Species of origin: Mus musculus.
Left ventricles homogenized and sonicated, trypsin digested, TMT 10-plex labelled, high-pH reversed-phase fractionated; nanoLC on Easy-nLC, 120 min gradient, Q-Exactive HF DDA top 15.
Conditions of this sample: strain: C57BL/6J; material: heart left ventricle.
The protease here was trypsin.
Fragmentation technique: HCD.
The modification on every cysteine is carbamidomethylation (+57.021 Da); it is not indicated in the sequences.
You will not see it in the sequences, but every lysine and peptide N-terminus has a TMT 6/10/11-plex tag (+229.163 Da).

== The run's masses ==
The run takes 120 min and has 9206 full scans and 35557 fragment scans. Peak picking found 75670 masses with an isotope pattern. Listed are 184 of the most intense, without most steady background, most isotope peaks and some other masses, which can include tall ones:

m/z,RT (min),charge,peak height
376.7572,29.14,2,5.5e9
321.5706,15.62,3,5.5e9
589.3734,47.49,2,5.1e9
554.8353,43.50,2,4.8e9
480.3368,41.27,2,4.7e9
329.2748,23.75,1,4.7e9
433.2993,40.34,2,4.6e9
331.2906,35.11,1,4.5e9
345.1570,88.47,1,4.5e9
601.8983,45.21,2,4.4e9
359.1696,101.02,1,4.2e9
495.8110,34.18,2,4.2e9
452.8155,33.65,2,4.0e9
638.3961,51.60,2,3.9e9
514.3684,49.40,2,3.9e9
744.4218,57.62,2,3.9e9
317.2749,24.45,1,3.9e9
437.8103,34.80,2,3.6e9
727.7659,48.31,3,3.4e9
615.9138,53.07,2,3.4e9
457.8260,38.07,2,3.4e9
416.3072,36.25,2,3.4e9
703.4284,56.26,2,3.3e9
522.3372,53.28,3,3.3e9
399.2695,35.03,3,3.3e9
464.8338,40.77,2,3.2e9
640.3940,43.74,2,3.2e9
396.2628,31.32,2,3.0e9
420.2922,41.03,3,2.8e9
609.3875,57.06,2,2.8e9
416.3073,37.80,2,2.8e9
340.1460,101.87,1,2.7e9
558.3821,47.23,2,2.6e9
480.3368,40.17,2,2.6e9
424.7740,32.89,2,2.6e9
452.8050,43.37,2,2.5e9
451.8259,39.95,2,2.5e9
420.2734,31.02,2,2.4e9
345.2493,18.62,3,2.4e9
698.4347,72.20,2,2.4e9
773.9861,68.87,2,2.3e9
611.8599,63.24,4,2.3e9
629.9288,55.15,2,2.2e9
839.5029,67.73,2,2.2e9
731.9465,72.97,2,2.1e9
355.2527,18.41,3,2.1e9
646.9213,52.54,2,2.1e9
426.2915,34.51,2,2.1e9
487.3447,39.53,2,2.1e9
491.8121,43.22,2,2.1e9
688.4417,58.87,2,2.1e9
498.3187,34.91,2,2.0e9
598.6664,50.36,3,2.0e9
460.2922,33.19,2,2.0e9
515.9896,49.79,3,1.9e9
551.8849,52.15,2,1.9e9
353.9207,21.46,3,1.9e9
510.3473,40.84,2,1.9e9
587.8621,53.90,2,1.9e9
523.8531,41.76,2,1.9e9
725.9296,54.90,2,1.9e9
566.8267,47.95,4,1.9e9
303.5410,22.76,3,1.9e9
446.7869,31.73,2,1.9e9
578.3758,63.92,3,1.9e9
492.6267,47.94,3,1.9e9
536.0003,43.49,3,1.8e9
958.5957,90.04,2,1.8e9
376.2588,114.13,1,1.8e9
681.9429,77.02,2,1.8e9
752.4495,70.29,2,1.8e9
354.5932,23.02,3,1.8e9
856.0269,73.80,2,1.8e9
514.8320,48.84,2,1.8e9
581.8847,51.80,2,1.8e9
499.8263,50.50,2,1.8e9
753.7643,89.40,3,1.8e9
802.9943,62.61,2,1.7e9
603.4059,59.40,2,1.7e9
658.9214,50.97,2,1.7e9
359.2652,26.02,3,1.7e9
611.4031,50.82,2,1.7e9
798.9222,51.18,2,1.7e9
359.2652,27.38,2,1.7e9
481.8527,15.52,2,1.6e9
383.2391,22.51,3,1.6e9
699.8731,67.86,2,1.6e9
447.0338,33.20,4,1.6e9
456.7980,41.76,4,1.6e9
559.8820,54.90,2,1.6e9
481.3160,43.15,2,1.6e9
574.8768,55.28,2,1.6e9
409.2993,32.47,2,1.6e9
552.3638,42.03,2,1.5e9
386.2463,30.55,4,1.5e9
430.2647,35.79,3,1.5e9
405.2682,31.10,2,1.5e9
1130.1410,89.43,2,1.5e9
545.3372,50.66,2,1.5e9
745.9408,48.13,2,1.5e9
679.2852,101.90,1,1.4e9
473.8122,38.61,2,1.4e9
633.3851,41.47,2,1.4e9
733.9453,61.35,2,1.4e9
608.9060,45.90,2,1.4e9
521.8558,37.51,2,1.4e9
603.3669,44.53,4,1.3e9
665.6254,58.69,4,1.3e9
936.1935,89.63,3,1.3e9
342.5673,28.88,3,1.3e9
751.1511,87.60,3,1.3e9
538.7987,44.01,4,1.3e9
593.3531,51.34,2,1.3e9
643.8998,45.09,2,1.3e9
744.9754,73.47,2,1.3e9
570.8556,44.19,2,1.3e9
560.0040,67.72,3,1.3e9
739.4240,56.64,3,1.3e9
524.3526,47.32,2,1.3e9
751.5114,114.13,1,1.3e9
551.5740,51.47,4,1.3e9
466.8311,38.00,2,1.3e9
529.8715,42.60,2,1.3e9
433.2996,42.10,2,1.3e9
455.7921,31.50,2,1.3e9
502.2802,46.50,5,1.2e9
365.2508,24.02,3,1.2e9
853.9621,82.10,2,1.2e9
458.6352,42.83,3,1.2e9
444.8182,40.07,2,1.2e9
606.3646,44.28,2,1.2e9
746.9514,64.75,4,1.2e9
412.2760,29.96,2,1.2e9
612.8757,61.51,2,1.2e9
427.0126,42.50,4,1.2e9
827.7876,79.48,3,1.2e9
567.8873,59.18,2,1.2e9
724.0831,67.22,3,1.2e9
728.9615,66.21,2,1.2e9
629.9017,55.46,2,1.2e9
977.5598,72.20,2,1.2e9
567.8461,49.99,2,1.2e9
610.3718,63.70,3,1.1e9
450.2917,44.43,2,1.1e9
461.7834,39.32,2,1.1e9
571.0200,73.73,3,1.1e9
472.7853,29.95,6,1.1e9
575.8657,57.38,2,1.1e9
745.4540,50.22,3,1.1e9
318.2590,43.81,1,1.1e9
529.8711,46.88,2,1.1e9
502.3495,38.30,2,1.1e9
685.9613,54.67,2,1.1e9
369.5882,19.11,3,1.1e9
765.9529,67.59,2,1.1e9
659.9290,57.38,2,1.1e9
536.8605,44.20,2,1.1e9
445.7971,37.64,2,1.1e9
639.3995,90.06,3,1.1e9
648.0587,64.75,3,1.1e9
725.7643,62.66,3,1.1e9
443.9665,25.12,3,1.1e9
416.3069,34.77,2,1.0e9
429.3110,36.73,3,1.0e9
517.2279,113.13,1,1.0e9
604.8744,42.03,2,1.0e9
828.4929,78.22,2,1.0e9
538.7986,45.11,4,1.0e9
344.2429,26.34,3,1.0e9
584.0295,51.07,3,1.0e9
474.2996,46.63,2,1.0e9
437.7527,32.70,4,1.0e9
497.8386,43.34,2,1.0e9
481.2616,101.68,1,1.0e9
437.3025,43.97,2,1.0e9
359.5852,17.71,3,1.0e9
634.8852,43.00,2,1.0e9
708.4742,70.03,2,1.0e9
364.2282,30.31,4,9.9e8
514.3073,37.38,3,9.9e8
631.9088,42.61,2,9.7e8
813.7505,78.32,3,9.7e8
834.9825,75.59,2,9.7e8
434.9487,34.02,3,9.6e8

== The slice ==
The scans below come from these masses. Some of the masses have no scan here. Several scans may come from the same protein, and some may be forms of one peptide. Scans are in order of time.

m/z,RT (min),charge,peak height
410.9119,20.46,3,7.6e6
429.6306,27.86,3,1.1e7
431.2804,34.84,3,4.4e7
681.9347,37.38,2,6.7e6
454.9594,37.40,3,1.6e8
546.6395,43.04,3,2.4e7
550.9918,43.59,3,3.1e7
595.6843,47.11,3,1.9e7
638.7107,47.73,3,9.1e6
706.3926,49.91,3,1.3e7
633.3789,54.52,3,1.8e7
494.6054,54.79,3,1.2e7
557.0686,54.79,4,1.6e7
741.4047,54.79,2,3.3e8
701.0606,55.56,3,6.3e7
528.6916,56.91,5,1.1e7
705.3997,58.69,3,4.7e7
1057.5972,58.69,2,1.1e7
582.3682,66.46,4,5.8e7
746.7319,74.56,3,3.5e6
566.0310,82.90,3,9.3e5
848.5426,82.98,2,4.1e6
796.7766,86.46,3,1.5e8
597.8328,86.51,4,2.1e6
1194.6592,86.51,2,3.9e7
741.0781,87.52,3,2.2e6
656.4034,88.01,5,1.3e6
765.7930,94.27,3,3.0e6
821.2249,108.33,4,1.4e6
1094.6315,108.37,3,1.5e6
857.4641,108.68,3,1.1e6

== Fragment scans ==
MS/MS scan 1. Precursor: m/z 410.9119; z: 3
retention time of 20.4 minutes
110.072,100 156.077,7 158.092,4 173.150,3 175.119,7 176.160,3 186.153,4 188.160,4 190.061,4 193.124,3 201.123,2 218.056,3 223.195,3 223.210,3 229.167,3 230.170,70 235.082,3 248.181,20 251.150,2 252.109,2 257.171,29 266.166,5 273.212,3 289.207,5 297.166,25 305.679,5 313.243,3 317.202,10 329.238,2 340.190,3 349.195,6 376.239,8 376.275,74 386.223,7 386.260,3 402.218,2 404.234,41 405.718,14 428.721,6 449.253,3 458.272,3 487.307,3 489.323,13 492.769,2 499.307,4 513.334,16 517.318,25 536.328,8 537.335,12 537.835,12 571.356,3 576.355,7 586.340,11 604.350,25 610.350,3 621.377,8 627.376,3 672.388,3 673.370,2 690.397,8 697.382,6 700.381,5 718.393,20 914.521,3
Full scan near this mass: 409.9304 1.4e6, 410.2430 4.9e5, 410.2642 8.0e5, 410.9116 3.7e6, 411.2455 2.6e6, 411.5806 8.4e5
Top hit: SLSSNKH
Reliability: long shot, 35%
Could also be: SLSNSKH, long shot, 30%; SSLNSKH, long shot, 5%
These differ by one swap of neighbours.
Annotated peaks for the leading candidate: 110.072 immonium H, 230.170 intact tag, 257.171 y2²⁺, 517.318 b3, 604.350 b4, 718.393 b5, 513.334 y2, 489.323 a3, 586.340 b4-H2O, 317.202 b1, 690.397 a5, 576.355 a4, 156.077 y1, 349.195 y4-NH3²⁺, 697.382 y4-NH3, 700.381 b5-H2O, 305.679 y3-NH3²⁺, 289.207 a1, 499.307 b3-H2O, 449.253 y6-NH3²⁺, 610.350 y3-NH3, 627.376 y3, 914.521 y6, 201.123 internal-LS

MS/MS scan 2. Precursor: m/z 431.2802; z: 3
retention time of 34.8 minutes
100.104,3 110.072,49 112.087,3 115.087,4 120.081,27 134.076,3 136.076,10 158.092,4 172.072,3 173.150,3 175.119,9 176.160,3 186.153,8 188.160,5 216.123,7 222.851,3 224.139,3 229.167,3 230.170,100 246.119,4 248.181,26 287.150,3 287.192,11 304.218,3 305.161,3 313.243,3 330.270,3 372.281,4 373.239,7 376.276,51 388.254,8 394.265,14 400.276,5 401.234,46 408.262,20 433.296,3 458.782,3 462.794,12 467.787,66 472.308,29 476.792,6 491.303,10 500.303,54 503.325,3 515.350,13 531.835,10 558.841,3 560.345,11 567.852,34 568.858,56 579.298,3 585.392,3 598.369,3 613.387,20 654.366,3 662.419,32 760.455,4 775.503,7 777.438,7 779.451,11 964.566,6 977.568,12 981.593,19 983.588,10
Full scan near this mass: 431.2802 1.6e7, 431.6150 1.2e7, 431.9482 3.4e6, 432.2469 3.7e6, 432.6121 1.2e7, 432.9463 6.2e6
Top hit: GNVIFRK
Reliability: near certain, 99%
Protein: Succinyl-CoA:3-ketoacid coenzyme A transferase 1, mitochondrial (Oxct1, Q9D0K2)
Annotated peaks: 230.170 intact tag, 500.303 b3, 376.276 y1, 401.234 b2, 662.419 y3-NH3, 472.308 a3, 120.081 immonium F, 613.387 b4, 515.350 y2-NH3, 287.192 b1, 388.254 y4-NH3²⁺, 373.239 a2, 775.503 y4-NH3, 760.455 b5, 458.782 b6²⁺, 112.087 immonium R-NH3, 585.392 a4, 503.325 y6²⁺

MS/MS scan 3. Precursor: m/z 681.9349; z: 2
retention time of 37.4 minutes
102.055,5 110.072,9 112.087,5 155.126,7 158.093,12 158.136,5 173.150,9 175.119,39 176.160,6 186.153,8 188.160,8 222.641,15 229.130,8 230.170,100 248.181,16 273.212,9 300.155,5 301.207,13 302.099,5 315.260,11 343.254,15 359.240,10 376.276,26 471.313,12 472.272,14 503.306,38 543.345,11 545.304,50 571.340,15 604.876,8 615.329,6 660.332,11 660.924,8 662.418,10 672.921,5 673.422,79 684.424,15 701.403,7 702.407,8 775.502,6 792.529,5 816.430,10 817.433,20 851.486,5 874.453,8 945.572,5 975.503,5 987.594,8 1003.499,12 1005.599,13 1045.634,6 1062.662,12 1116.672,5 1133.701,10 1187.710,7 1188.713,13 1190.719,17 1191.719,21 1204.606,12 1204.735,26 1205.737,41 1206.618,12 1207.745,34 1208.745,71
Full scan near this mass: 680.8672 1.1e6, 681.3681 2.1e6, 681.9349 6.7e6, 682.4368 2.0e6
Compared with scan 2, the neutral mass is about 71.04 Da heavier. The peaks in common include that scan's y1. Shifted by that mass: that scan's b2 to 472.272 (b3 here), b3 to 571.340 (b4 here), b4 to 684.424 (b5 here).
Top hit: AGNVIFRK
Reliability: near certain, 99%
Protein: Succinyl-CoA:3-ketoacid coenzyme A transferase 1, mitochondrial (Oxct1, Q9D0K2)
Annotated peaks: 230.170 intact tag, 673.422 prec-NH3²⁺, 376.276 y1, 684.424 b5, 571.340 b4, 472.272 b3, 301.207 b1, 1062.662 y7, 543.345 a4, 662.418 y3-NH3, 273.212 a1, 987.594 b7, 1045.634 y7-NH3, 775.502 y4-NH3, 112.087 immonium R-NH3, 792.529 y4

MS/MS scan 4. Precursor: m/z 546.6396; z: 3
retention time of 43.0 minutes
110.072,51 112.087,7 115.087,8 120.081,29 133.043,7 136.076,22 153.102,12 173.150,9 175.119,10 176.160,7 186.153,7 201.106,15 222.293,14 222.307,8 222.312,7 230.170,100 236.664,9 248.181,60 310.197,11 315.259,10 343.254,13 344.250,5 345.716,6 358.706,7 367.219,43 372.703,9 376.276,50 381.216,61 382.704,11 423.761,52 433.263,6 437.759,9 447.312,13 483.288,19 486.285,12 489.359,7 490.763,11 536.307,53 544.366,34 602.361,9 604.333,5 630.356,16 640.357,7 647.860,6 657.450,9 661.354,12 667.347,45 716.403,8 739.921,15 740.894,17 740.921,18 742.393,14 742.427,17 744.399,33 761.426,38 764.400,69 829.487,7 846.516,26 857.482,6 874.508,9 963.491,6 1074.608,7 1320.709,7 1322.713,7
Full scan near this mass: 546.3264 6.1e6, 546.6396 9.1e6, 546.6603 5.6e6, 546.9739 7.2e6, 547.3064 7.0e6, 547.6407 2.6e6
Top hit: RNFNLPMCK
Reliability: near certain, 99%
Protein: Succinyl-CoA:3-ketoacid coenzyme A transferase 1, mitochondrial (Oxct1, Q9D0K2)
Annotated peaks: 230.170 intact tag, 764.400 y4, 381.216 b4²⁺, 536.307 y2, 376.276 y1, 667.347 y3, 761.426 b4, 744.399 b4-NH3, 120.081 immonium F, 846.516 a5, 483.288 b2-NH3, 630.356 b3-NH3, 486.285 b6²⁺, 382.704 y4²⁺, 874.508 b5, 372.703 b4-NH3²⁺, 437.759 b5²⁺, 112.087 immonium R-NH3, 133.043 immonium C(cam), 857.482 b5-NH3

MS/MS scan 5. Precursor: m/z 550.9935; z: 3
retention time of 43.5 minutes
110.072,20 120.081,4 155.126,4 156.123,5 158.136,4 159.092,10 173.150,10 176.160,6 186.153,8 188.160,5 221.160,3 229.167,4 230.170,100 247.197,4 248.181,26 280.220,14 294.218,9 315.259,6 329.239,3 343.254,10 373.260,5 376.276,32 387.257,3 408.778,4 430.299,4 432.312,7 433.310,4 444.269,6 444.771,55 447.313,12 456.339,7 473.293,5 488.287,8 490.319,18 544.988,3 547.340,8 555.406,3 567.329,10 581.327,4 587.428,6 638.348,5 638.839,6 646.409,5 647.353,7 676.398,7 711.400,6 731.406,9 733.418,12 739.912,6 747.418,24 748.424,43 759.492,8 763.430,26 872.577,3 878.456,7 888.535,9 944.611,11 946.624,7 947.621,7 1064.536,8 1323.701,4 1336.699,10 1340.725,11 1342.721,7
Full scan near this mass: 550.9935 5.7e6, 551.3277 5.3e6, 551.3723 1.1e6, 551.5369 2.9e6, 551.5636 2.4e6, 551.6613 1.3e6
Top hit: KWDSWNK
Reliability: near certain, 99%
Protein: Acyl-CoA-binding protein (Dbi, P31786)
Annotated peaks: 230.170 intact tag, 444.771 b3²⁺, 376.276 y1, 763.430 y4, 490.319 y2, 159.092 immonium W, 888.535 b3, 294.218 b1²⁺, 1064.536 y6, 488.287 b4²⁺, 676.398 y3, 878.456 y5, 587.428 b1, 473.293 y2-NH3, 638.348 b6²⁺, 581.327 b5²⁺, 544.988 prec-H2O³⁺, 387.257 b2²⁺

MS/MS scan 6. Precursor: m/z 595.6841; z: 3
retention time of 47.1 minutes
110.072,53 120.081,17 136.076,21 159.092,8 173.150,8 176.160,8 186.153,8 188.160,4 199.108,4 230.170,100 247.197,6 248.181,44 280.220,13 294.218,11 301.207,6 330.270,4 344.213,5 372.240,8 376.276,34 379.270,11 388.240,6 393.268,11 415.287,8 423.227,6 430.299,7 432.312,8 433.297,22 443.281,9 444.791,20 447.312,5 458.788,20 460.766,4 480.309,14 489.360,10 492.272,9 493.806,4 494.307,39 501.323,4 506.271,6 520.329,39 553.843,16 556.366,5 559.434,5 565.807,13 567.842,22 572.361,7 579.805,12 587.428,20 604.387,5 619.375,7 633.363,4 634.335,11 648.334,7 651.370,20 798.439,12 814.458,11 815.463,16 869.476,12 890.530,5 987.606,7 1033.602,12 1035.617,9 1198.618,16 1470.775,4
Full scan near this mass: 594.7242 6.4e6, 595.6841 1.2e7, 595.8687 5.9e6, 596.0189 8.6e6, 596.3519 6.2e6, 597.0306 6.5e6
Top hit: KPTMAFMSGK
Reliability: near certain, 99%
Protein: Hydroxysteroid dehydrogenase-like protein 2 (Hsdl2, Q2TPA8)
Annotated peaks: 230.170 intact tag, 520.329 y3, 494.307 b5²⁺, 376.276 y1, 567.842 b6²⁺, 433.297 y2, 587.428 b1, 458.788 b4²⁺, 651.370 y4, 120.081 immonium F, 1198.618 y9, 869.476 y6, 798.439 y5, 294.218 b1²⁺, 393.268 b3²⁺, 415.287 y2-H2O, 987.606 b5, 559.434 a1, 633.363 b7²⁺

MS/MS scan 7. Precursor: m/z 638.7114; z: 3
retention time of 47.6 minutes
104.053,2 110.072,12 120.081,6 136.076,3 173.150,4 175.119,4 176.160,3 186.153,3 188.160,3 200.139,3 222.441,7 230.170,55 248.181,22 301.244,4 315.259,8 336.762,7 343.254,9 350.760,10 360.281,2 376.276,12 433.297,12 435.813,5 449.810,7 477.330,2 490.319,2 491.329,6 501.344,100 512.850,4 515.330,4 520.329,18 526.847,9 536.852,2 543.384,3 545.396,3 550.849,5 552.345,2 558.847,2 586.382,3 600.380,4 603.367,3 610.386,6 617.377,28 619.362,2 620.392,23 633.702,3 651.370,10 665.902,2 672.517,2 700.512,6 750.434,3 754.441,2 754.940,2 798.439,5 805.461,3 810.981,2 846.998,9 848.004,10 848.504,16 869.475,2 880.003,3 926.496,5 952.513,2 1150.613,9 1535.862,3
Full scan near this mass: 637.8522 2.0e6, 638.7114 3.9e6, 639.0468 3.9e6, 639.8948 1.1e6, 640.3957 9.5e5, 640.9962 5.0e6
Against scan 6, the neutral mass is about 129.08 Da heavier. Shared peaks include that scan's y1, y2, y3, y4, y5 and y6. Moved by the same mass, divided by the ion's charge: that scan's b5²⁺ to 558.847 (b6²⁺ here).
Top hit: LKPTM[Oxidation]AFMSGK
Reliability: near certain, 99%
Protein: Hydroxysteroid dehydrogenase-like protein 2 (Hsdl2, Q2TPA8)
Annotated peaks: 230.170 intact tag, 617.377 prec-CH4SO³⁺, 520.329 y3, 376.276 y1, 433.297 y2, 651.370 y4, 350.760 b2²⁺, 1150.613 y9-CH4SO, 343.254 b1, 315.259 a1, 449.810 b4²⁺, 120.081 immonium F, 700.512 b2, 798.439 y5, 952.513 y7-CH4SO, 672.517 a2, 869.475 y6, 558.847 b6²⁺, 104.053 immonium M

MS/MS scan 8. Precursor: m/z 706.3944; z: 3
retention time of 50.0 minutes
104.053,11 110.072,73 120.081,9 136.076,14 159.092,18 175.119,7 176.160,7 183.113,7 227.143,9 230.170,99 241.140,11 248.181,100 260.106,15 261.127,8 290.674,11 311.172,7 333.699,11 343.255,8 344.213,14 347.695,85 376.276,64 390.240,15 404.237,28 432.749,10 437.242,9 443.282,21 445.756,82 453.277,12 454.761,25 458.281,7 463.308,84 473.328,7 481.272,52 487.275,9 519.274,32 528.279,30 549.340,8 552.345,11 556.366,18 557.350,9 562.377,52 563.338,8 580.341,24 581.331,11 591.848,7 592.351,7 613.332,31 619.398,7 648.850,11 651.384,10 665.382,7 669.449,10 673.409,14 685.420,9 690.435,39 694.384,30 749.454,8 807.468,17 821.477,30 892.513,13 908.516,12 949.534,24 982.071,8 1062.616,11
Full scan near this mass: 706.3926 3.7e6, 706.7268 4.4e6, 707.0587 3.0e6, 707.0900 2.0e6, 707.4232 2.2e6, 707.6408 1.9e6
Top hit: GGHVNLTM[Oxidation]LGAMQVSK
Reliability: near certain, 99%
Protein: Succinyl-CoA:3-ketoacid coenzyme A transferase 1, mitochondrial (Oxct1, Q9D0K2)
Annotated peaks: 230.170 intact tag, 347.695 b5²⁺, 463.308 y2, 445.756 b7-H2O²⁺, 110.072 immonium H, 376.276 y1, 481.272 b3, 562.377 y3, 690.435 y4, 519.274 b8-H2O²⁺, 613.332 b10²⁺, 821.477 y5, 528.279 b8²⁺, 694.384 b5, 404.237 b6²⁺, 454.761 b7²⁺, 580.341 b4, 949.534 y7, 807.468 b6, 260.106 internal-MQ, 344.213 b2, 673.409 y4-NH3, 892.513 y6, 453.277 a3, 908.516 b7, 648.850 b11²⁺, 241.140 b3²⁺, 290.674 b4²⁺, 104.053 immonium M, 1062.616 y8, 552.345 a4, 261.127 internal-M[Oxidation]L

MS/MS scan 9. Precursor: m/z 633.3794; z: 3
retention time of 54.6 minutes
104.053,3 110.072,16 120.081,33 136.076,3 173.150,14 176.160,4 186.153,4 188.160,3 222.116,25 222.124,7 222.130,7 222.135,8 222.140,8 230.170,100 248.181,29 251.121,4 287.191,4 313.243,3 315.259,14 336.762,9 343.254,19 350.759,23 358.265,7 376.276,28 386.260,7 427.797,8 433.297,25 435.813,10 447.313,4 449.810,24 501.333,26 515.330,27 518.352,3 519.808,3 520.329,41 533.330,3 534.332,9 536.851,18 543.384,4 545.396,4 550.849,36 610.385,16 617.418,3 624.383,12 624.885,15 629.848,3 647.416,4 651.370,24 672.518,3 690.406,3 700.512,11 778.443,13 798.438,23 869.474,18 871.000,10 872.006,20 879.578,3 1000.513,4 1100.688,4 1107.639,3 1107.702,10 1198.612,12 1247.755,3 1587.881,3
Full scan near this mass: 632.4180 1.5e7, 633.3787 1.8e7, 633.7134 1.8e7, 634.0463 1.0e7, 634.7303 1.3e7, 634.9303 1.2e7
Compared with scan 7, the neutral mass is about 16.00 Da lighter. The peaks in common include that scan's b2²⁺, b4²⁺, y1, y2, y3, y4, y5 and y6. Moved by the same mass, divided by the ion's charge: scan 7's b6²⁺ to 550.849.
Top hit: LKPTMAFMSGK
Reliability: near certain, 99%
Protein: Hydroxysteroid dehydrogenase-like protein 2 (Hsdl2, Q2TPA8)
Annotated peaks: 230.170 intact tag, 520.329 y3, 550.849 b6²⁺, 120.081 immonium F, 376.276 y1, 515.330 b5²⁺, 433.297 y2, 651.370 y4, 449.810 b4²⁺, 798.438 y5, 350.759 b2²⁺, 343.254 b1, 869.474 y6, 624.885 b7²⁺ isotope, 315.259 a1, 778.443 y10²⁺, 624.383 b7²⁺, 1198.612 y9, 700.512 b2, 358.265 y1-H2O, 1100.688 b6, 1000.513 y7, 104.053 immonium M, 1247.755 b7, 672.518 a2

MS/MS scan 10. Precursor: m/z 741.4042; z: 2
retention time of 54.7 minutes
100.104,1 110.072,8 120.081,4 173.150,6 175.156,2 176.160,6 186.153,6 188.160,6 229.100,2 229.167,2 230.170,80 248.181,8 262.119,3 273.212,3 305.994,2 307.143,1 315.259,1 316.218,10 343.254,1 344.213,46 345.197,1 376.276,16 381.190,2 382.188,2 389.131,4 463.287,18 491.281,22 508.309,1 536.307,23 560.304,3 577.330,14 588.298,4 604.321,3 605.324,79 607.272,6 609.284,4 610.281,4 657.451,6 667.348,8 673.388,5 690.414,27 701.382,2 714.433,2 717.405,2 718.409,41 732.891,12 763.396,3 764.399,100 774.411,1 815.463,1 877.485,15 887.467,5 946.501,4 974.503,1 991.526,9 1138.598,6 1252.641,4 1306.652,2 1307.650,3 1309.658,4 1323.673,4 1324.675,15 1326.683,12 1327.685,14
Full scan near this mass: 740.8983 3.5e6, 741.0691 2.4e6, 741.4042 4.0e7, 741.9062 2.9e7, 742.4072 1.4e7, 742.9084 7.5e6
Against scan 4, the neutral mass is about 156.10 Da lighter. Shared peaks include that scan's y1, y2, y3 and y4. Shifted by that mass: that scan's b4 to 605.324 (b3 here), b5 to 718.409 (b4 here).
Top hit: NFNLPMCK
Reliability: near certain, 99%
Protein: Succinyl-CoA:3-ketoacid coenzyme A transferase 1, mitochondrial (Oxct1, Q9D0K2)
Annotated peaks: 764.399 y4, 230.170 intact tag, 605.324 b3, 344.213 b1, 718.409 b4, 690.414 a4, 536.307 y2, 491.281 b2, 463.287 a2, 376.276 y1, 877.485 y5, 577.330 a3, 732.891 prec-NH3²⁺, 316.218 a1, 991.526 y6, 667.348 y3, 1138.598 y7, 588.298 b3-NH3, 946.501 b6, 389.131 internal-PMC, 120.081 immonium F, 262.119 internal-FN, 229.100 internal-PM, 701.382 b4-NH3, 815.463 b5, 974.503 y6-NH3

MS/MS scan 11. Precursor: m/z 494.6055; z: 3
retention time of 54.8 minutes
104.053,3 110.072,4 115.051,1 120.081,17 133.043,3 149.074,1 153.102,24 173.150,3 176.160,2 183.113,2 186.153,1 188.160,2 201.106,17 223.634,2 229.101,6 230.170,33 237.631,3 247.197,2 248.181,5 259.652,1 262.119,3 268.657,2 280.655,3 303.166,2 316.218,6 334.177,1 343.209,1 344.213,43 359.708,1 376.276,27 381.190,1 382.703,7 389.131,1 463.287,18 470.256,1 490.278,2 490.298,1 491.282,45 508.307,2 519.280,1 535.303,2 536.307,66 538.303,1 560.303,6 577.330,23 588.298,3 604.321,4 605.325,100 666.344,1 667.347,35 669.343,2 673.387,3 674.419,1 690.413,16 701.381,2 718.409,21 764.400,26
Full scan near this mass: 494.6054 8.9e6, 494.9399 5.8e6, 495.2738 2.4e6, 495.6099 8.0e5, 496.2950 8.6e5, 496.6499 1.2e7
The same neutral mass as scan 10, at another charge and at about the same time. The peaks in common include that scan's b1, b2, b3, b4, y1, y2, y3 and y4.
Top hit: NFNLPMCK
Reliability: near certain, 99%
Protein: Succinyl-CoA:3-ketoacid coenzyme A transferase 1, mitochondrial (Oxct1, Q9D0K2)
Annotated peaks: 605.325 b3, 536.307 y2, 491.282 b2, 344.213 b1, 667.347 y3, 230.170 intact tag, 376.276 y1, 764.400 y4, 577.330 a3, 718.409 b4, 463.287 a2, 201.106 internal-PM-CO, 120.081 immonium F, 690.413 a4, 382.703 y4²⁺, 229.101 internal-PM, 316.218 a1, 104.053 immonium M, 588.298 b3-NH3, 133.043 immonium C(cam), 262.119 internal-FN, 268.657 y2²⁺, 701.381 b4-NH3, 519.280 y2-NH3, 334.177 y3²⁺, 389.131 internal-PMC

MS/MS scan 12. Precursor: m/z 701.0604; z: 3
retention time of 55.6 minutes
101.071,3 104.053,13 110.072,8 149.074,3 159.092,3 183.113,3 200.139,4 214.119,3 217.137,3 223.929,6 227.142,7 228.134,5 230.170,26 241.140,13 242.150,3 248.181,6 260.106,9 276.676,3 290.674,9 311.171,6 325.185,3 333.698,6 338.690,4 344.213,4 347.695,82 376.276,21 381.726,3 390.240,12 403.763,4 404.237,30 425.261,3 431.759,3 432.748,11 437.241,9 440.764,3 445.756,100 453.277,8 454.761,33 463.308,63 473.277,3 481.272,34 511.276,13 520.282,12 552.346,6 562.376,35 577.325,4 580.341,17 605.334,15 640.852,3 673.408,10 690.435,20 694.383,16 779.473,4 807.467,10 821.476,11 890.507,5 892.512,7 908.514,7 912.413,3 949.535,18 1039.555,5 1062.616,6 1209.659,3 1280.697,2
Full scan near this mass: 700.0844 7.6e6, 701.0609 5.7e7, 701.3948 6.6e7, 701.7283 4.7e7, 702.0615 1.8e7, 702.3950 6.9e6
Relative to scan 8, the neutral mass is about 16.00 Da lighter. Recurring here: scan 8's y1, y2, y3, y4, y5, y6, y7 and y8. Moved by the same mass, divided by the ion's charge: scan 8's b8²⁺ to 520.282, b10²⁺ to 605.334, b11²⁺ to 640.852.
Top hit: GGHVNLTMLGAMQVSK
Reliability: near certain, 99%
Protein: Succinyl-CoA:3-ketoacid coenzyme A transferase 1, mitochondrial (Oxct1, Q9D0K2)
Annotated peaks: 445.756 b7-H2O²⁺, 347.695 b5²⁺, 463.308 y2, 562.376 y3, 481.272 b3, 454.761 b7²⁺, 404.237 b6²⁺, 230.170 intact tag, 376.276 y1, 690.435 y4, 949.535 y7, 580.341 b4, 694.383 b5, 605.334 b10²⁺, 511.276 b8-H2O²⁺, 241.140 b3²⁺, 104.053 immonium M, 520.282 b8²⁺, 821.476 y5, 807.467 b6, 673.408 y4-NH3, 290.674 b4²⁺, 260.106 internal-MQ, 110.072 immonium H, 453.277 a3, 908.514 b7, 892.512 y6, 1062.616 y8, 552.346 a4, 228.134 internal-NL, 1039.555 b8, 890.507 b7-H2O, 779.473 a6, 344.213 b2, 200.139 internal-NL-CO, 338.690 b5-H2O²⁺, 101.071 immonium Q, 1209.659 b10, 242.150 internal-LGA, 640.852 b11²⁺, 214.119 internal-VN, 1280.697 b11

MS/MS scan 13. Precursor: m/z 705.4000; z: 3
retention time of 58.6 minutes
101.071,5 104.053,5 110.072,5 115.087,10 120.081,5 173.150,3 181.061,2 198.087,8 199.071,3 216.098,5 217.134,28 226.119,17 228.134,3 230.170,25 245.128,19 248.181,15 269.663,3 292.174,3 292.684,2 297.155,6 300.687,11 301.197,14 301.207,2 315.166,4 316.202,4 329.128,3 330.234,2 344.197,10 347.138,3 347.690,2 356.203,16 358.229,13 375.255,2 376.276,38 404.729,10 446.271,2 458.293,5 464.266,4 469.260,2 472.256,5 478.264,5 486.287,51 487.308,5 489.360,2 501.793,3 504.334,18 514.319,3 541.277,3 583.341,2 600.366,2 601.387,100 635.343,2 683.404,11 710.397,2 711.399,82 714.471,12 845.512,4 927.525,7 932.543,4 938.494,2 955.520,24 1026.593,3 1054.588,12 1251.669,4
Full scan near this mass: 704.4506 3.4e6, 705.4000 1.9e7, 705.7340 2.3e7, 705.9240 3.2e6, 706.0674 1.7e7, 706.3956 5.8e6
Top hit: QQPQPFVQSMLPQK
Reliability: near certain, 99%
Protein: Hydroxysteroid dehydrogenase-like protein 2 (Hsdl2, Q2TPA8)
Annotated peaks: 601.387 y3, 711.399 b4, 486.287 b2, 376.276 y1, 217.134 internal-PF-CO, 230.170 intact tag, 955.520 b6, 245.128 internal-PF, 504.334 y2, 226.119 internal-QP, 301.197 y3²⁺, 358.229 b1, 714.471 y4, 1054.588 b7, 683.404 a4, 344.197 internal-PFV, 198.087 internal-QS-H2O, 927.525 a6, 297.155 internal-VQS-H2O, 487.308 y2-NH3, 101.071 immonium Q, 216.098 internal-QS, 458.293 a2, 104.053 immonium M, 120.081 immonium F, 472.256 internal-QPFV, 845.512 y5, 1251.669 b9-H2O, 932.543 y6, 315.166 internal-VQS, 228.134 internal-VQ, 1026.593 a7, 329.128 internal-QSM-H2O, 347.138 internal-QSM, 583.341 b3, 330.234 a1, 938.494 b6-NH3, 292.684 y3-NH3²⁺, 469.260 b2-NH3

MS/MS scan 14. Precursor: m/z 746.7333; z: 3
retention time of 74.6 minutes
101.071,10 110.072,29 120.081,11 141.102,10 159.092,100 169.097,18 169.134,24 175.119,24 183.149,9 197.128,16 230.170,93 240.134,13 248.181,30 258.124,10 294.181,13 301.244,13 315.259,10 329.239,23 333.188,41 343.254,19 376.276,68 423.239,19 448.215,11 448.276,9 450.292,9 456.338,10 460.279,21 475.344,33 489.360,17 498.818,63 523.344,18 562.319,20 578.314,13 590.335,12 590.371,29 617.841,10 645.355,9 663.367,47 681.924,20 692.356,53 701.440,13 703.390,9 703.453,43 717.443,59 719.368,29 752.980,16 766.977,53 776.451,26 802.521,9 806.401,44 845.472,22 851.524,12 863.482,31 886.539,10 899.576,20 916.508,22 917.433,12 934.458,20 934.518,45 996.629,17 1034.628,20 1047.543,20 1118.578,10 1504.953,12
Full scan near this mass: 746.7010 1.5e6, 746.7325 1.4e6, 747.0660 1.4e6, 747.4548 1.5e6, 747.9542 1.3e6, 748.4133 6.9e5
Top hit: AFNTISAWALQSGTLDASR
Reliability: very likely, 90%
Protein: Metalloreductase STEAP4 (Steap4, Q923B6)
Annotated peaks: 159.092 immonium W, 230.170 intact tag, 663.367 b4, 934.518 b7, 806.401 y8, 333.188 y3, 863.482 b6, 719.368 y7, 776.451 b5, 175.119 y1, 916.508 b7-H2O, 845.472 b6-H2O, 562.319 b3, 934.458 y9, 1047.543 y10, 917.433 y9-NH3, 120.081 immonium F, 448.215 y4, 101.071 immonium Q, 1118.578 y11, 448.276 b2, 645.355 b4-H2O

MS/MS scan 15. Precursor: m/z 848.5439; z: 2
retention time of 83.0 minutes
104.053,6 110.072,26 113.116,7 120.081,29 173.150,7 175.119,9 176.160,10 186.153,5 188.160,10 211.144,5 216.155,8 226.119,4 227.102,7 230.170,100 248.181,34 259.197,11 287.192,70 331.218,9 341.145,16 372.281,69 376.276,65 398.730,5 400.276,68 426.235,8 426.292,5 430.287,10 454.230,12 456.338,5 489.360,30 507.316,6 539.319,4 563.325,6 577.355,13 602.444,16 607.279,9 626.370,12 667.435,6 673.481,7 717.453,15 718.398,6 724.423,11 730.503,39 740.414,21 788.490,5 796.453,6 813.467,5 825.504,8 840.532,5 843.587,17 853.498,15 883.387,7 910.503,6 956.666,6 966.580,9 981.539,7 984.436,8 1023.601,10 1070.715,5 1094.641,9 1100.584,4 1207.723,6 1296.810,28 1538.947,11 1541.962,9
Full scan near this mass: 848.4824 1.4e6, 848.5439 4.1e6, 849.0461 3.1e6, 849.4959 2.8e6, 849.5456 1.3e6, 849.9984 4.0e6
Top hit: GIPENLIGALLK
Reliability: near certain, 99%
Protein: Succinyl-CoA:3-ketoacid coenzyme A transferase 1, mitochondrial (Oxct1, Q9D0K2)
Annotated peaks: 230.170 intact tag, 287.192 b1, 372.281 a2, 400.276 b2, 376.276 y1, 730.503 y5, 489.360 y2, 1296.810 y10, 740.414 b5, 843.587 y6, 602.444 y3, 341.145 internal-PEN, 853.498 b6, 626.370 b4, 454.230 internal-IPEN, 259.197 a1, 1023.601 b8, 966.580 b7, 1094.641 b9, 825.504 a6, 227.102 internal-PE, 673.481 y4, 1207.723 b10, 956.666 y7, 1070.715 y8, 211.144 internal-IP

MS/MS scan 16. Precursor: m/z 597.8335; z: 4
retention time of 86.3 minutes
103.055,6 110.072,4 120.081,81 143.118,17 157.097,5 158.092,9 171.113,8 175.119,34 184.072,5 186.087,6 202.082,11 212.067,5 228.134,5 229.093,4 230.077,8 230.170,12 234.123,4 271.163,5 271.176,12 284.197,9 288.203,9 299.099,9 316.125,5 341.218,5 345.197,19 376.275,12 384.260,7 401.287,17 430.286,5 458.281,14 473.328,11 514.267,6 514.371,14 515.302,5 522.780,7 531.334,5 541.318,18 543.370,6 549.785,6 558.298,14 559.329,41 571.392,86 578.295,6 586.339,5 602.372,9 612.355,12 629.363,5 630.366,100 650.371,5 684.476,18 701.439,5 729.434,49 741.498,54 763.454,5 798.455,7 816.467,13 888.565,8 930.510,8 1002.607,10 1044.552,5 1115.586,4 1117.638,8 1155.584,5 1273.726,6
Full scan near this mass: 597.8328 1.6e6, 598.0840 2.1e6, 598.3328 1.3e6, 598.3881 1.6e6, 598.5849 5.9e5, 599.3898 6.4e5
Top hit: DLTAVSNNAGVDNFGLGLLLR
Reliability: near certain, 99%
Protein: Succinyl-CoA:3-ketoacid coenzyme A transferase 1, mitochondrial (Oxct1, Q9D0K2)
Annotated peaks: 630.366 b4, 571.392 y5, 120.081 immonium F, 741.498 y7, 729.434 b5, 559.329 b3, 175.119 y1, 345.197 b1, 541.318 b3-H2O, 684.476 y6, 401.287 y3, 143.118 internal-AV-CO, 514.371 y4, 458.281 b2, 816.467 b6, 230.170 intact tag, 612.355 b4-H2O, 271.176 y2-NH3, 202.082 internal-SN, 1002.607 y9, 288.203 y2, 158.092 y1-NH3, 602.372 a4, 284.197 internal-LGL, 1117.638 y10, 888.565 y8, 230.077 internal-DN, 930.510 b7, 171.113 internal-AV, 384.260 y3-NH3, 798.455 b6-H2O, 186.087 internal-NA, 1273.726 y12, 316.125 internal-SNN, 157.097 internal-GV, 701.439 a5, 430.286 a2, 341.218 internal-GLGL, 531.334 a3, 1155.584 b10-NH3, 184.072 internal-SN-H2O, 1044.552 b8, 228.134 internal-AGV, 1115.586 b9, 229.093 internal-NN

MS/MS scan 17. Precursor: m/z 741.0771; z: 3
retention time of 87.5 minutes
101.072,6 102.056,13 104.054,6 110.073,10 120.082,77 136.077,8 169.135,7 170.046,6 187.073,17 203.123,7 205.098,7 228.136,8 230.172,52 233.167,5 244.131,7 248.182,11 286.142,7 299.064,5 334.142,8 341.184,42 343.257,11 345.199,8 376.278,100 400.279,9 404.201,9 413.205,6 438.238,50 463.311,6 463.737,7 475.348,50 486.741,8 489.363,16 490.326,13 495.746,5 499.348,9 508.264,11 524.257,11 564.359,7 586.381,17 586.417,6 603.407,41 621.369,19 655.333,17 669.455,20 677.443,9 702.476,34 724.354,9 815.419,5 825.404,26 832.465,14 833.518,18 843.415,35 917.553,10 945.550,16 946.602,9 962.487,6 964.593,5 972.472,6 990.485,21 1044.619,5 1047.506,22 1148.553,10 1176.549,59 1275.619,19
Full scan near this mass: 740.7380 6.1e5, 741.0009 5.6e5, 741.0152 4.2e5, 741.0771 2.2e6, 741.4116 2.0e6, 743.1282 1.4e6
Top hit: DYFSTFGEVLMVQVK
Reliability: very likely, 90%
Protein: TAR DNA-binding protein 43 (Tardbp, Q921F2)
Annotated peaks: 376.278 y1, 120.082 immonium F, 1176.549 b8, 230.172 intact tag, 475.348 y2, 603.407 y3, 843.415 b5, 702.476 y4, 825.404 b5-H2O, 1047.506 b7, 990.485 b6, 1275.619 b9, 833.518 y5, 655.333 b3, 187.073 internal-GE, 586.381 y3-NH3, 102.056 immonium E, 508.264 b2, 1148.553 a8, 946.602 y6, 724.354 b4-H2O, 345.199 b1, 334.142 internal-FGE, 228.136 internal-VQ, 136.077 immonium Y, 205.098 internal-FG, 286.142 internal-GEV, 962.487 a6, 101.072 immonium Q, 104.054 immonium M, 972.472 b6-H2O, 815.419 a5

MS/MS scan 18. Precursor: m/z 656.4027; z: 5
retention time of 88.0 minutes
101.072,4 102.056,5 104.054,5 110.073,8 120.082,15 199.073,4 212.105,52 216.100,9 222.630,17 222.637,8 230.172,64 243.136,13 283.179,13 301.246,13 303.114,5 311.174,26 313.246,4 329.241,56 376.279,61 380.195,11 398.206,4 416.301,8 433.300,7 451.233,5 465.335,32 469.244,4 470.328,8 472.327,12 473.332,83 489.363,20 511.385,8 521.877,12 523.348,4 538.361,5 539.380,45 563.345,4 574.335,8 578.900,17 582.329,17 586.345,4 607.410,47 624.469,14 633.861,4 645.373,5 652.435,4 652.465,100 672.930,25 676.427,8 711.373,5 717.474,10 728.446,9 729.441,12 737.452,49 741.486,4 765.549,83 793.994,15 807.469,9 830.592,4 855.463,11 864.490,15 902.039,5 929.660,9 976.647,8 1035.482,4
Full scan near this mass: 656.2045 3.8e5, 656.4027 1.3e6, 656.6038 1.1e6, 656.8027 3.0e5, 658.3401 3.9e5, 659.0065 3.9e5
Top hit: VPLLLPNVSALESQIEMGNIVKPK as its M+1 isotope
Reliability: very likely, 90%
Could also be: VPLLLPNVSALESQ[Deamidated]IEMGNIVKPK, long shot, 10%
Either deamidation, or the instrument picked a heavier isotope.
Protein: Reticulon-4 (Rtn4, Q99P72)
Annotated peaks for the leading candidate: 652.465 b4, 765.549 b5, 473.332 y2, 230.172 intact tag, 376.279 y1, 329.241 b1, 212.105 internal-PN, 737.452 y9²⁺, 607.410 y7²⁺, 539.380 b3, 465.335 y4²⁺, 311.174 internal-PNV, 672.930 y8²⁺, 582.329 internal-PNVSAL, 578.900 y6²⁺, 793.994 y10²⁺, 624.469 a4, 301.246 a1, 243.136 internal-LE, 521.877 y5²⁺, 929.660 y4, 216.100 internal-SQ, 728.446 y9-H2O²⁺, 976.647 b7, 511.385 a3, 102.056 immonium E, 104.054 immonium M, 303.114 internal-MGN, 830.592 y3, 101.072 immonium Q, 469.244 internal-PNVSA, 398.206 internal-PNVS

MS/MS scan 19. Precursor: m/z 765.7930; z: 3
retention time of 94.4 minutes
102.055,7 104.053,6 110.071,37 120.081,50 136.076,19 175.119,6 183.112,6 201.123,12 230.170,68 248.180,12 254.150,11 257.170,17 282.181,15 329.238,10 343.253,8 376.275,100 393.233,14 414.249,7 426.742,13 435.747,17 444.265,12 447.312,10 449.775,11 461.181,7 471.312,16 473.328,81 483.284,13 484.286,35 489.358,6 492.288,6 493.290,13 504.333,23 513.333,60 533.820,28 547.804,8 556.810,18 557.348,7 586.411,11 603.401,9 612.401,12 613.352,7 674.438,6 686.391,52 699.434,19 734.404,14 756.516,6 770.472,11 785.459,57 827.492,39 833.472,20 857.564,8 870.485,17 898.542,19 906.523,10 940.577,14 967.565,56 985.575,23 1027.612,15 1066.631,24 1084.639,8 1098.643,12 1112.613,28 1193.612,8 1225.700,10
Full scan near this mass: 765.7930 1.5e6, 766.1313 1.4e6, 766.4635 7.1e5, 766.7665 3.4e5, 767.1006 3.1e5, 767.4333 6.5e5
Top hit: VDIEVLSVLASLGASVHK
Reliability: near certain, 99%
Protein: Adenylosuccinate lyase (Adsl, P54822)
Annotated peaks: 376.275 y1, 230.170 intact tag, 513.333 y2, 785.459 b5, 967.565 b7-H2O, 686.391 b4, 827.492 y6, 110.071 immonium H, 1066.631 b8-H2O, 985.575 b7, 699.434 y4, 898.542 b6, 257.170 y2²⁺, 1027.612 y8, 940.577 y7, 444.265 b2, 612.401 y3, 201.123 internal-LS, 1098.643 y9, 770.472 y5, 329.238 b1, 1084.639 b8, 414.249 y6²⁺, 557.348 b3, 102.055 immonium E, 183.112 internal-LS-H2O

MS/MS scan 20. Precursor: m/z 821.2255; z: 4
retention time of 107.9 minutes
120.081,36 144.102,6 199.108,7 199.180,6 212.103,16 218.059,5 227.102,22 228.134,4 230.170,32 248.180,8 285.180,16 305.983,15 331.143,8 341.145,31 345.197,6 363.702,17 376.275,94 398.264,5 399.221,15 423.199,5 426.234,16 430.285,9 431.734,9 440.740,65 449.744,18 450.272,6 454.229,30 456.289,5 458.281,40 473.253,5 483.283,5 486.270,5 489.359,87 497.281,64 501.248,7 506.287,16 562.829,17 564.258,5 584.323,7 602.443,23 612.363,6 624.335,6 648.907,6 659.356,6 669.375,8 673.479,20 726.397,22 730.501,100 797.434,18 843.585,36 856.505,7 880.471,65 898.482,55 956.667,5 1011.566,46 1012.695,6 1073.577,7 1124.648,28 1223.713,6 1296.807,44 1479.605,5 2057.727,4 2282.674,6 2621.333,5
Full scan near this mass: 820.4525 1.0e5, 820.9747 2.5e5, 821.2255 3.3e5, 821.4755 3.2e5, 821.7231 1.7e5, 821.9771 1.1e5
Top hit: DIPNGATLLVGGFGLCGIPENLIGALLK as its M+1 isotope
Reliability: near certain, 99%
Protein: Succinyl-CoA:3-ketoacid coenzyme A transferase 1, mitochondrial (Oxct1, Q9D0K2)
Annotated peaks: 730.501 y5, 376.275 y1, 489.359 y2, 880.471 b7-H2O, 898.482 b7, 1011.566 b8, 1296.807 y10, 458.281 b2, 120.081 immonium F, 843.585 y6, 230.170 intact tag, 341.145 internal-PEN, 454.229 internal-IPEN, 1124.648 b9, 602.443 y3, 726.397 b5, 227.102 internal-PE, 673.479 y4, 797.434 b6, 212.103 internal-PN, 430.285 a2, 331.143 internal-GLC, 669.375 b4, 199.108 internal-PE-CO, 345.197 b1, 1223.713 b10, 648.907 y10²⁺, 624.335 internal-PENLIG, 218.059 internal-CG, 956.667 y7, 228.134 internal-NL

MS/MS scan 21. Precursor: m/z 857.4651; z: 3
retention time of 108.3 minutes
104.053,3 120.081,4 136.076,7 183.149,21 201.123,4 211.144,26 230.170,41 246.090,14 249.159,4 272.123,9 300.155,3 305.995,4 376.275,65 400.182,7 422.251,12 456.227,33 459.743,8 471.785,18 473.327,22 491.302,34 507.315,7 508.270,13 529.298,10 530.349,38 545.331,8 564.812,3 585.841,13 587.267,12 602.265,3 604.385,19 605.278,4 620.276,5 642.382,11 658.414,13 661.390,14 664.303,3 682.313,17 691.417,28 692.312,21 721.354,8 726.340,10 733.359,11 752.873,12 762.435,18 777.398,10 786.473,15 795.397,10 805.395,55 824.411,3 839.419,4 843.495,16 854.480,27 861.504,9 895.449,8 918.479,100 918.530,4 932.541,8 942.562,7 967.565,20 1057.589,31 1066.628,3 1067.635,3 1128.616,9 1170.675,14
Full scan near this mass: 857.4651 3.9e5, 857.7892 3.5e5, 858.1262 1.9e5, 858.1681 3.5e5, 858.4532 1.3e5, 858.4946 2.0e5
Top hit: DMESLLPLMNMVIYSIDK
Reliability: near certain, 99%
Protein: PAT complex subunit CCDC47 (Ccdc47, Q9D024)
Annotated peaks: 918.479 b6, 376.275 y1, 805.395 b5, 230.170 intact tag, 491.302 y2, 456.227 internal-PLMN, 691.417 y4, 854.480 y5, 211.144 internal-LP, 692.312 b4, 183.149 internal-LP-CO, 967.565 y6, 604.385 y3, 246.090 internal-MN, 587.267 b3-H2O, 777.398 a5, 1128.616 b8, 136.076 immonium Y, 201.123 internal-SL, 605.278 b3, 104.053 immonium M, 1067.635 y7 isotope, 1066.628 y7

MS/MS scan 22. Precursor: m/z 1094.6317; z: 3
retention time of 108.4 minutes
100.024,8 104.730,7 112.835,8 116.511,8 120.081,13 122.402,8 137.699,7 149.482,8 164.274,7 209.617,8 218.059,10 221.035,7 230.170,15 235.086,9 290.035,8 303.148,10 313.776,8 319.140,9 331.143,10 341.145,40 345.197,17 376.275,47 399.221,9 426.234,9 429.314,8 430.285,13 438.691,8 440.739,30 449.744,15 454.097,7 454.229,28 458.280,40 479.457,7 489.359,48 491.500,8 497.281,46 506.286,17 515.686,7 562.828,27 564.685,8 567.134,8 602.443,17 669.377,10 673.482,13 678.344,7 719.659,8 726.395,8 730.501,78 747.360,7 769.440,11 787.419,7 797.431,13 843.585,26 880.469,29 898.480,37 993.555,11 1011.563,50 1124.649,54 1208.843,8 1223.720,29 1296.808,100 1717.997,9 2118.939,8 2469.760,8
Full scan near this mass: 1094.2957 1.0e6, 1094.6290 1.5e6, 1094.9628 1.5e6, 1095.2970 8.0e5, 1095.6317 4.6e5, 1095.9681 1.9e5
Top hit: DIPNGATLLVGGFGLCGIPENLIGALLK as its M+1 isotope
Reliability: near certain, 99%
Protein: Succinyl-CoA:3-ketoacid coenzyme A transferase 1, mitochondrial (Oxct1, Q9D0K2)
Annotated peaks: 1296.808 y10, 730.501 y5, 1124.649 b9, 1011.563 b8, 489.359 y2, 376.275 y1, 458.280 b2, 341.145 internal-PEN, 898.480 b7, 880.469 b7-H2O, 1223.720 b10, 454.229 internal-IPEN, 843.585 y6, 345.197 b1, 602.443 y3, 230.170 intact tag, 120.081 immonium F, 797.431 b6, 430.285 a2, 673.482 y4, 769.440 a6, 993.555 b8-H2O, 331.143 internal-GLC, 669.377 b4, 218.059 internal-CG, 319.140 internal-GGFG, 726.395 b5

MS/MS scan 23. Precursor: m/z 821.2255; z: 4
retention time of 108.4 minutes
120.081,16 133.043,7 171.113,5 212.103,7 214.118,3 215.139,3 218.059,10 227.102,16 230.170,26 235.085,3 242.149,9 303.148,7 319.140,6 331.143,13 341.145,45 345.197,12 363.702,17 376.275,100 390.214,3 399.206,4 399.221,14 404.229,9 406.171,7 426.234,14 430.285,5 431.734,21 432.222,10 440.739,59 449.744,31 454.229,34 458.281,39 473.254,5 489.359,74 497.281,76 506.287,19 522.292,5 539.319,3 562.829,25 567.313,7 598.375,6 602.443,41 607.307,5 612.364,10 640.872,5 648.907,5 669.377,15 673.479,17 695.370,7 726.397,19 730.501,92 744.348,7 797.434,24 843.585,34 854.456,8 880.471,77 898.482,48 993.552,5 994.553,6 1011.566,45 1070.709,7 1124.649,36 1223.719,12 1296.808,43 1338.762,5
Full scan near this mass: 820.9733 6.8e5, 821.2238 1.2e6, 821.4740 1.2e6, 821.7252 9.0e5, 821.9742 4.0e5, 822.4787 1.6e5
Top hit: DIPNGATLLVGGFGLCGIPENLIGALLK as its M+1 isotope
Reliability: near certain, 99%
Protein: Succinyl-CoA:3-ketoacid coenzyme A transferase 1, mitochondrial (Oxct1, Q9D0K2)
Annotated peaks: 376.275 y1, 730.501 y5, 880.471 b7-H2O, 489.359 y2, 898.482 b7, 341.145 internal-PEN, 1011.566 b8, 1296.808 y10, 602.443 y3, 458.281 b2, 1124.649 b9, 454.229 internal-IPEN, 843.585 y6, 230.170 intact tag, 797.434 b6, 726.397 b5, 673.479 y4, 120.081 immonium F, 227.102 internal-PE, 669.377 b4, 331.143 internal-GLC, 1223.719 b10, 345.197 b1, 218.059 internal-CG, 242.149 internal-IGA, 212.103 internal-PN, 567.313 internal-PENLI, 1070.709 y8, 133.043 immonium C(cam), 319.140 internal-GGFG, 994.553 b8-H2O isotope, 171.113 internal-GL, 648.907 y10²⁺, 993.552 b8-H2O, 430.285 a2, 214.118 internal-VGG, 215.139 internal-TL

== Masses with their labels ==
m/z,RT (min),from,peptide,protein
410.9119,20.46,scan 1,SLSSNKH (only a guess),-
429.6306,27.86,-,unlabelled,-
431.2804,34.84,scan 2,GNVIFRK,Oxct1
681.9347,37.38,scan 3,AGNVIFRK,Oxct1
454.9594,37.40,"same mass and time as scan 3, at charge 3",AGNVIFRK,Oxct1
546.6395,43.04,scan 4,RNFNLPMCK,Oxct1
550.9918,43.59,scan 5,KWDSWNK,Dbi
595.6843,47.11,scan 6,KPTMAFMSGK,Hsdl2
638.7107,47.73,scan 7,LKPTM[Oxidation]AFMSGK,Hsdl2
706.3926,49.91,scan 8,GGHVNLTM[Oxidation]LGAMQVSK,Oxct1
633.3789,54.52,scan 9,LKPTMAFMSGK,Hsdl2
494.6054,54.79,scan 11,NFNLPMCK,Oxct1
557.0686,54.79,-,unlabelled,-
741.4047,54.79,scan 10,NFNLPMCK,Oxct1
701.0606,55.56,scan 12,GGHVNLTMLGAMQVSK,Oxct1
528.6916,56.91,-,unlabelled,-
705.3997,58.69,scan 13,QQPQPFVQSMLPQK,Hsdl2
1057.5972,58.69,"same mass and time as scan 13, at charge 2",QQPQPFVQSMLPQK,Hsdl2
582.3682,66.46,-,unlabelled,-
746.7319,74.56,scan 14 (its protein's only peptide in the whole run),AFNTISAWALQSGTLDASR,Steap4 (rests on one peptide)
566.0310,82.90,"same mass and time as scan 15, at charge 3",GIPENLIGALLK,Oxct1
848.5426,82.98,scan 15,GIPENLIGALLK,Oxct1
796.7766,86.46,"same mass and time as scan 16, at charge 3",DLTAVSNNAGVDNFGLGLLLR,Oxct1
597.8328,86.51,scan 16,DLTAVSNNAGVDNFGLGLLLR,Oxct1
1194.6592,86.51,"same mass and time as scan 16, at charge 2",DLTAVSNNAGVDNFGLGLLLR,Oxct1
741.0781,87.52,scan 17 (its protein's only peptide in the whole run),DYFSTFGEVLMVQVK,Tardbp (rests on one peptide)
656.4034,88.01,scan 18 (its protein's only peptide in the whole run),VPLLLPNVSALESQIEMGNIVKPK as its M+1 isotope,Rtn4 (rests on one peptide)
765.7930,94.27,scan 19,VDIEVLSVLASLGASVHK,Adsl
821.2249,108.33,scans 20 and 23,DIPNGATLLVGGFGLCGIPENLIGALLK as its M+1 isotope,Oxct1
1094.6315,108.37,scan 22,DIPNGATLLVGGFGLCGIPENLIGALLK as its M+1 isotope,Oxct1
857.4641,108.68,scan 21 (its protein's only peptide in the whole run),DMESLLPLMNMVIYSIDK,Ccdc47 (rests on one peptide)

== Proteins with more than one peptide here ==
- Scans 2, 3, 4, 8, 10, 11, 12, 15, 16, 20, 22 and 23: 8 peptides of Succinyl-CoA:3-ketoacid coenzyme A transferase 1, mitochondrial (Oxct1, Q9D0K2). These scans cover residues 52-79, 84-104, 218-225, 228-236 and 391-406 of its 520 residues.
- Scans 6, 7, 9 and 13: 3 peptides of Hydroxysteroid dehydrogenase-like protein 2 (Hsdl2, Q2TPA8). These scans cover residues 363-376 and 456-466 of its 490 residues.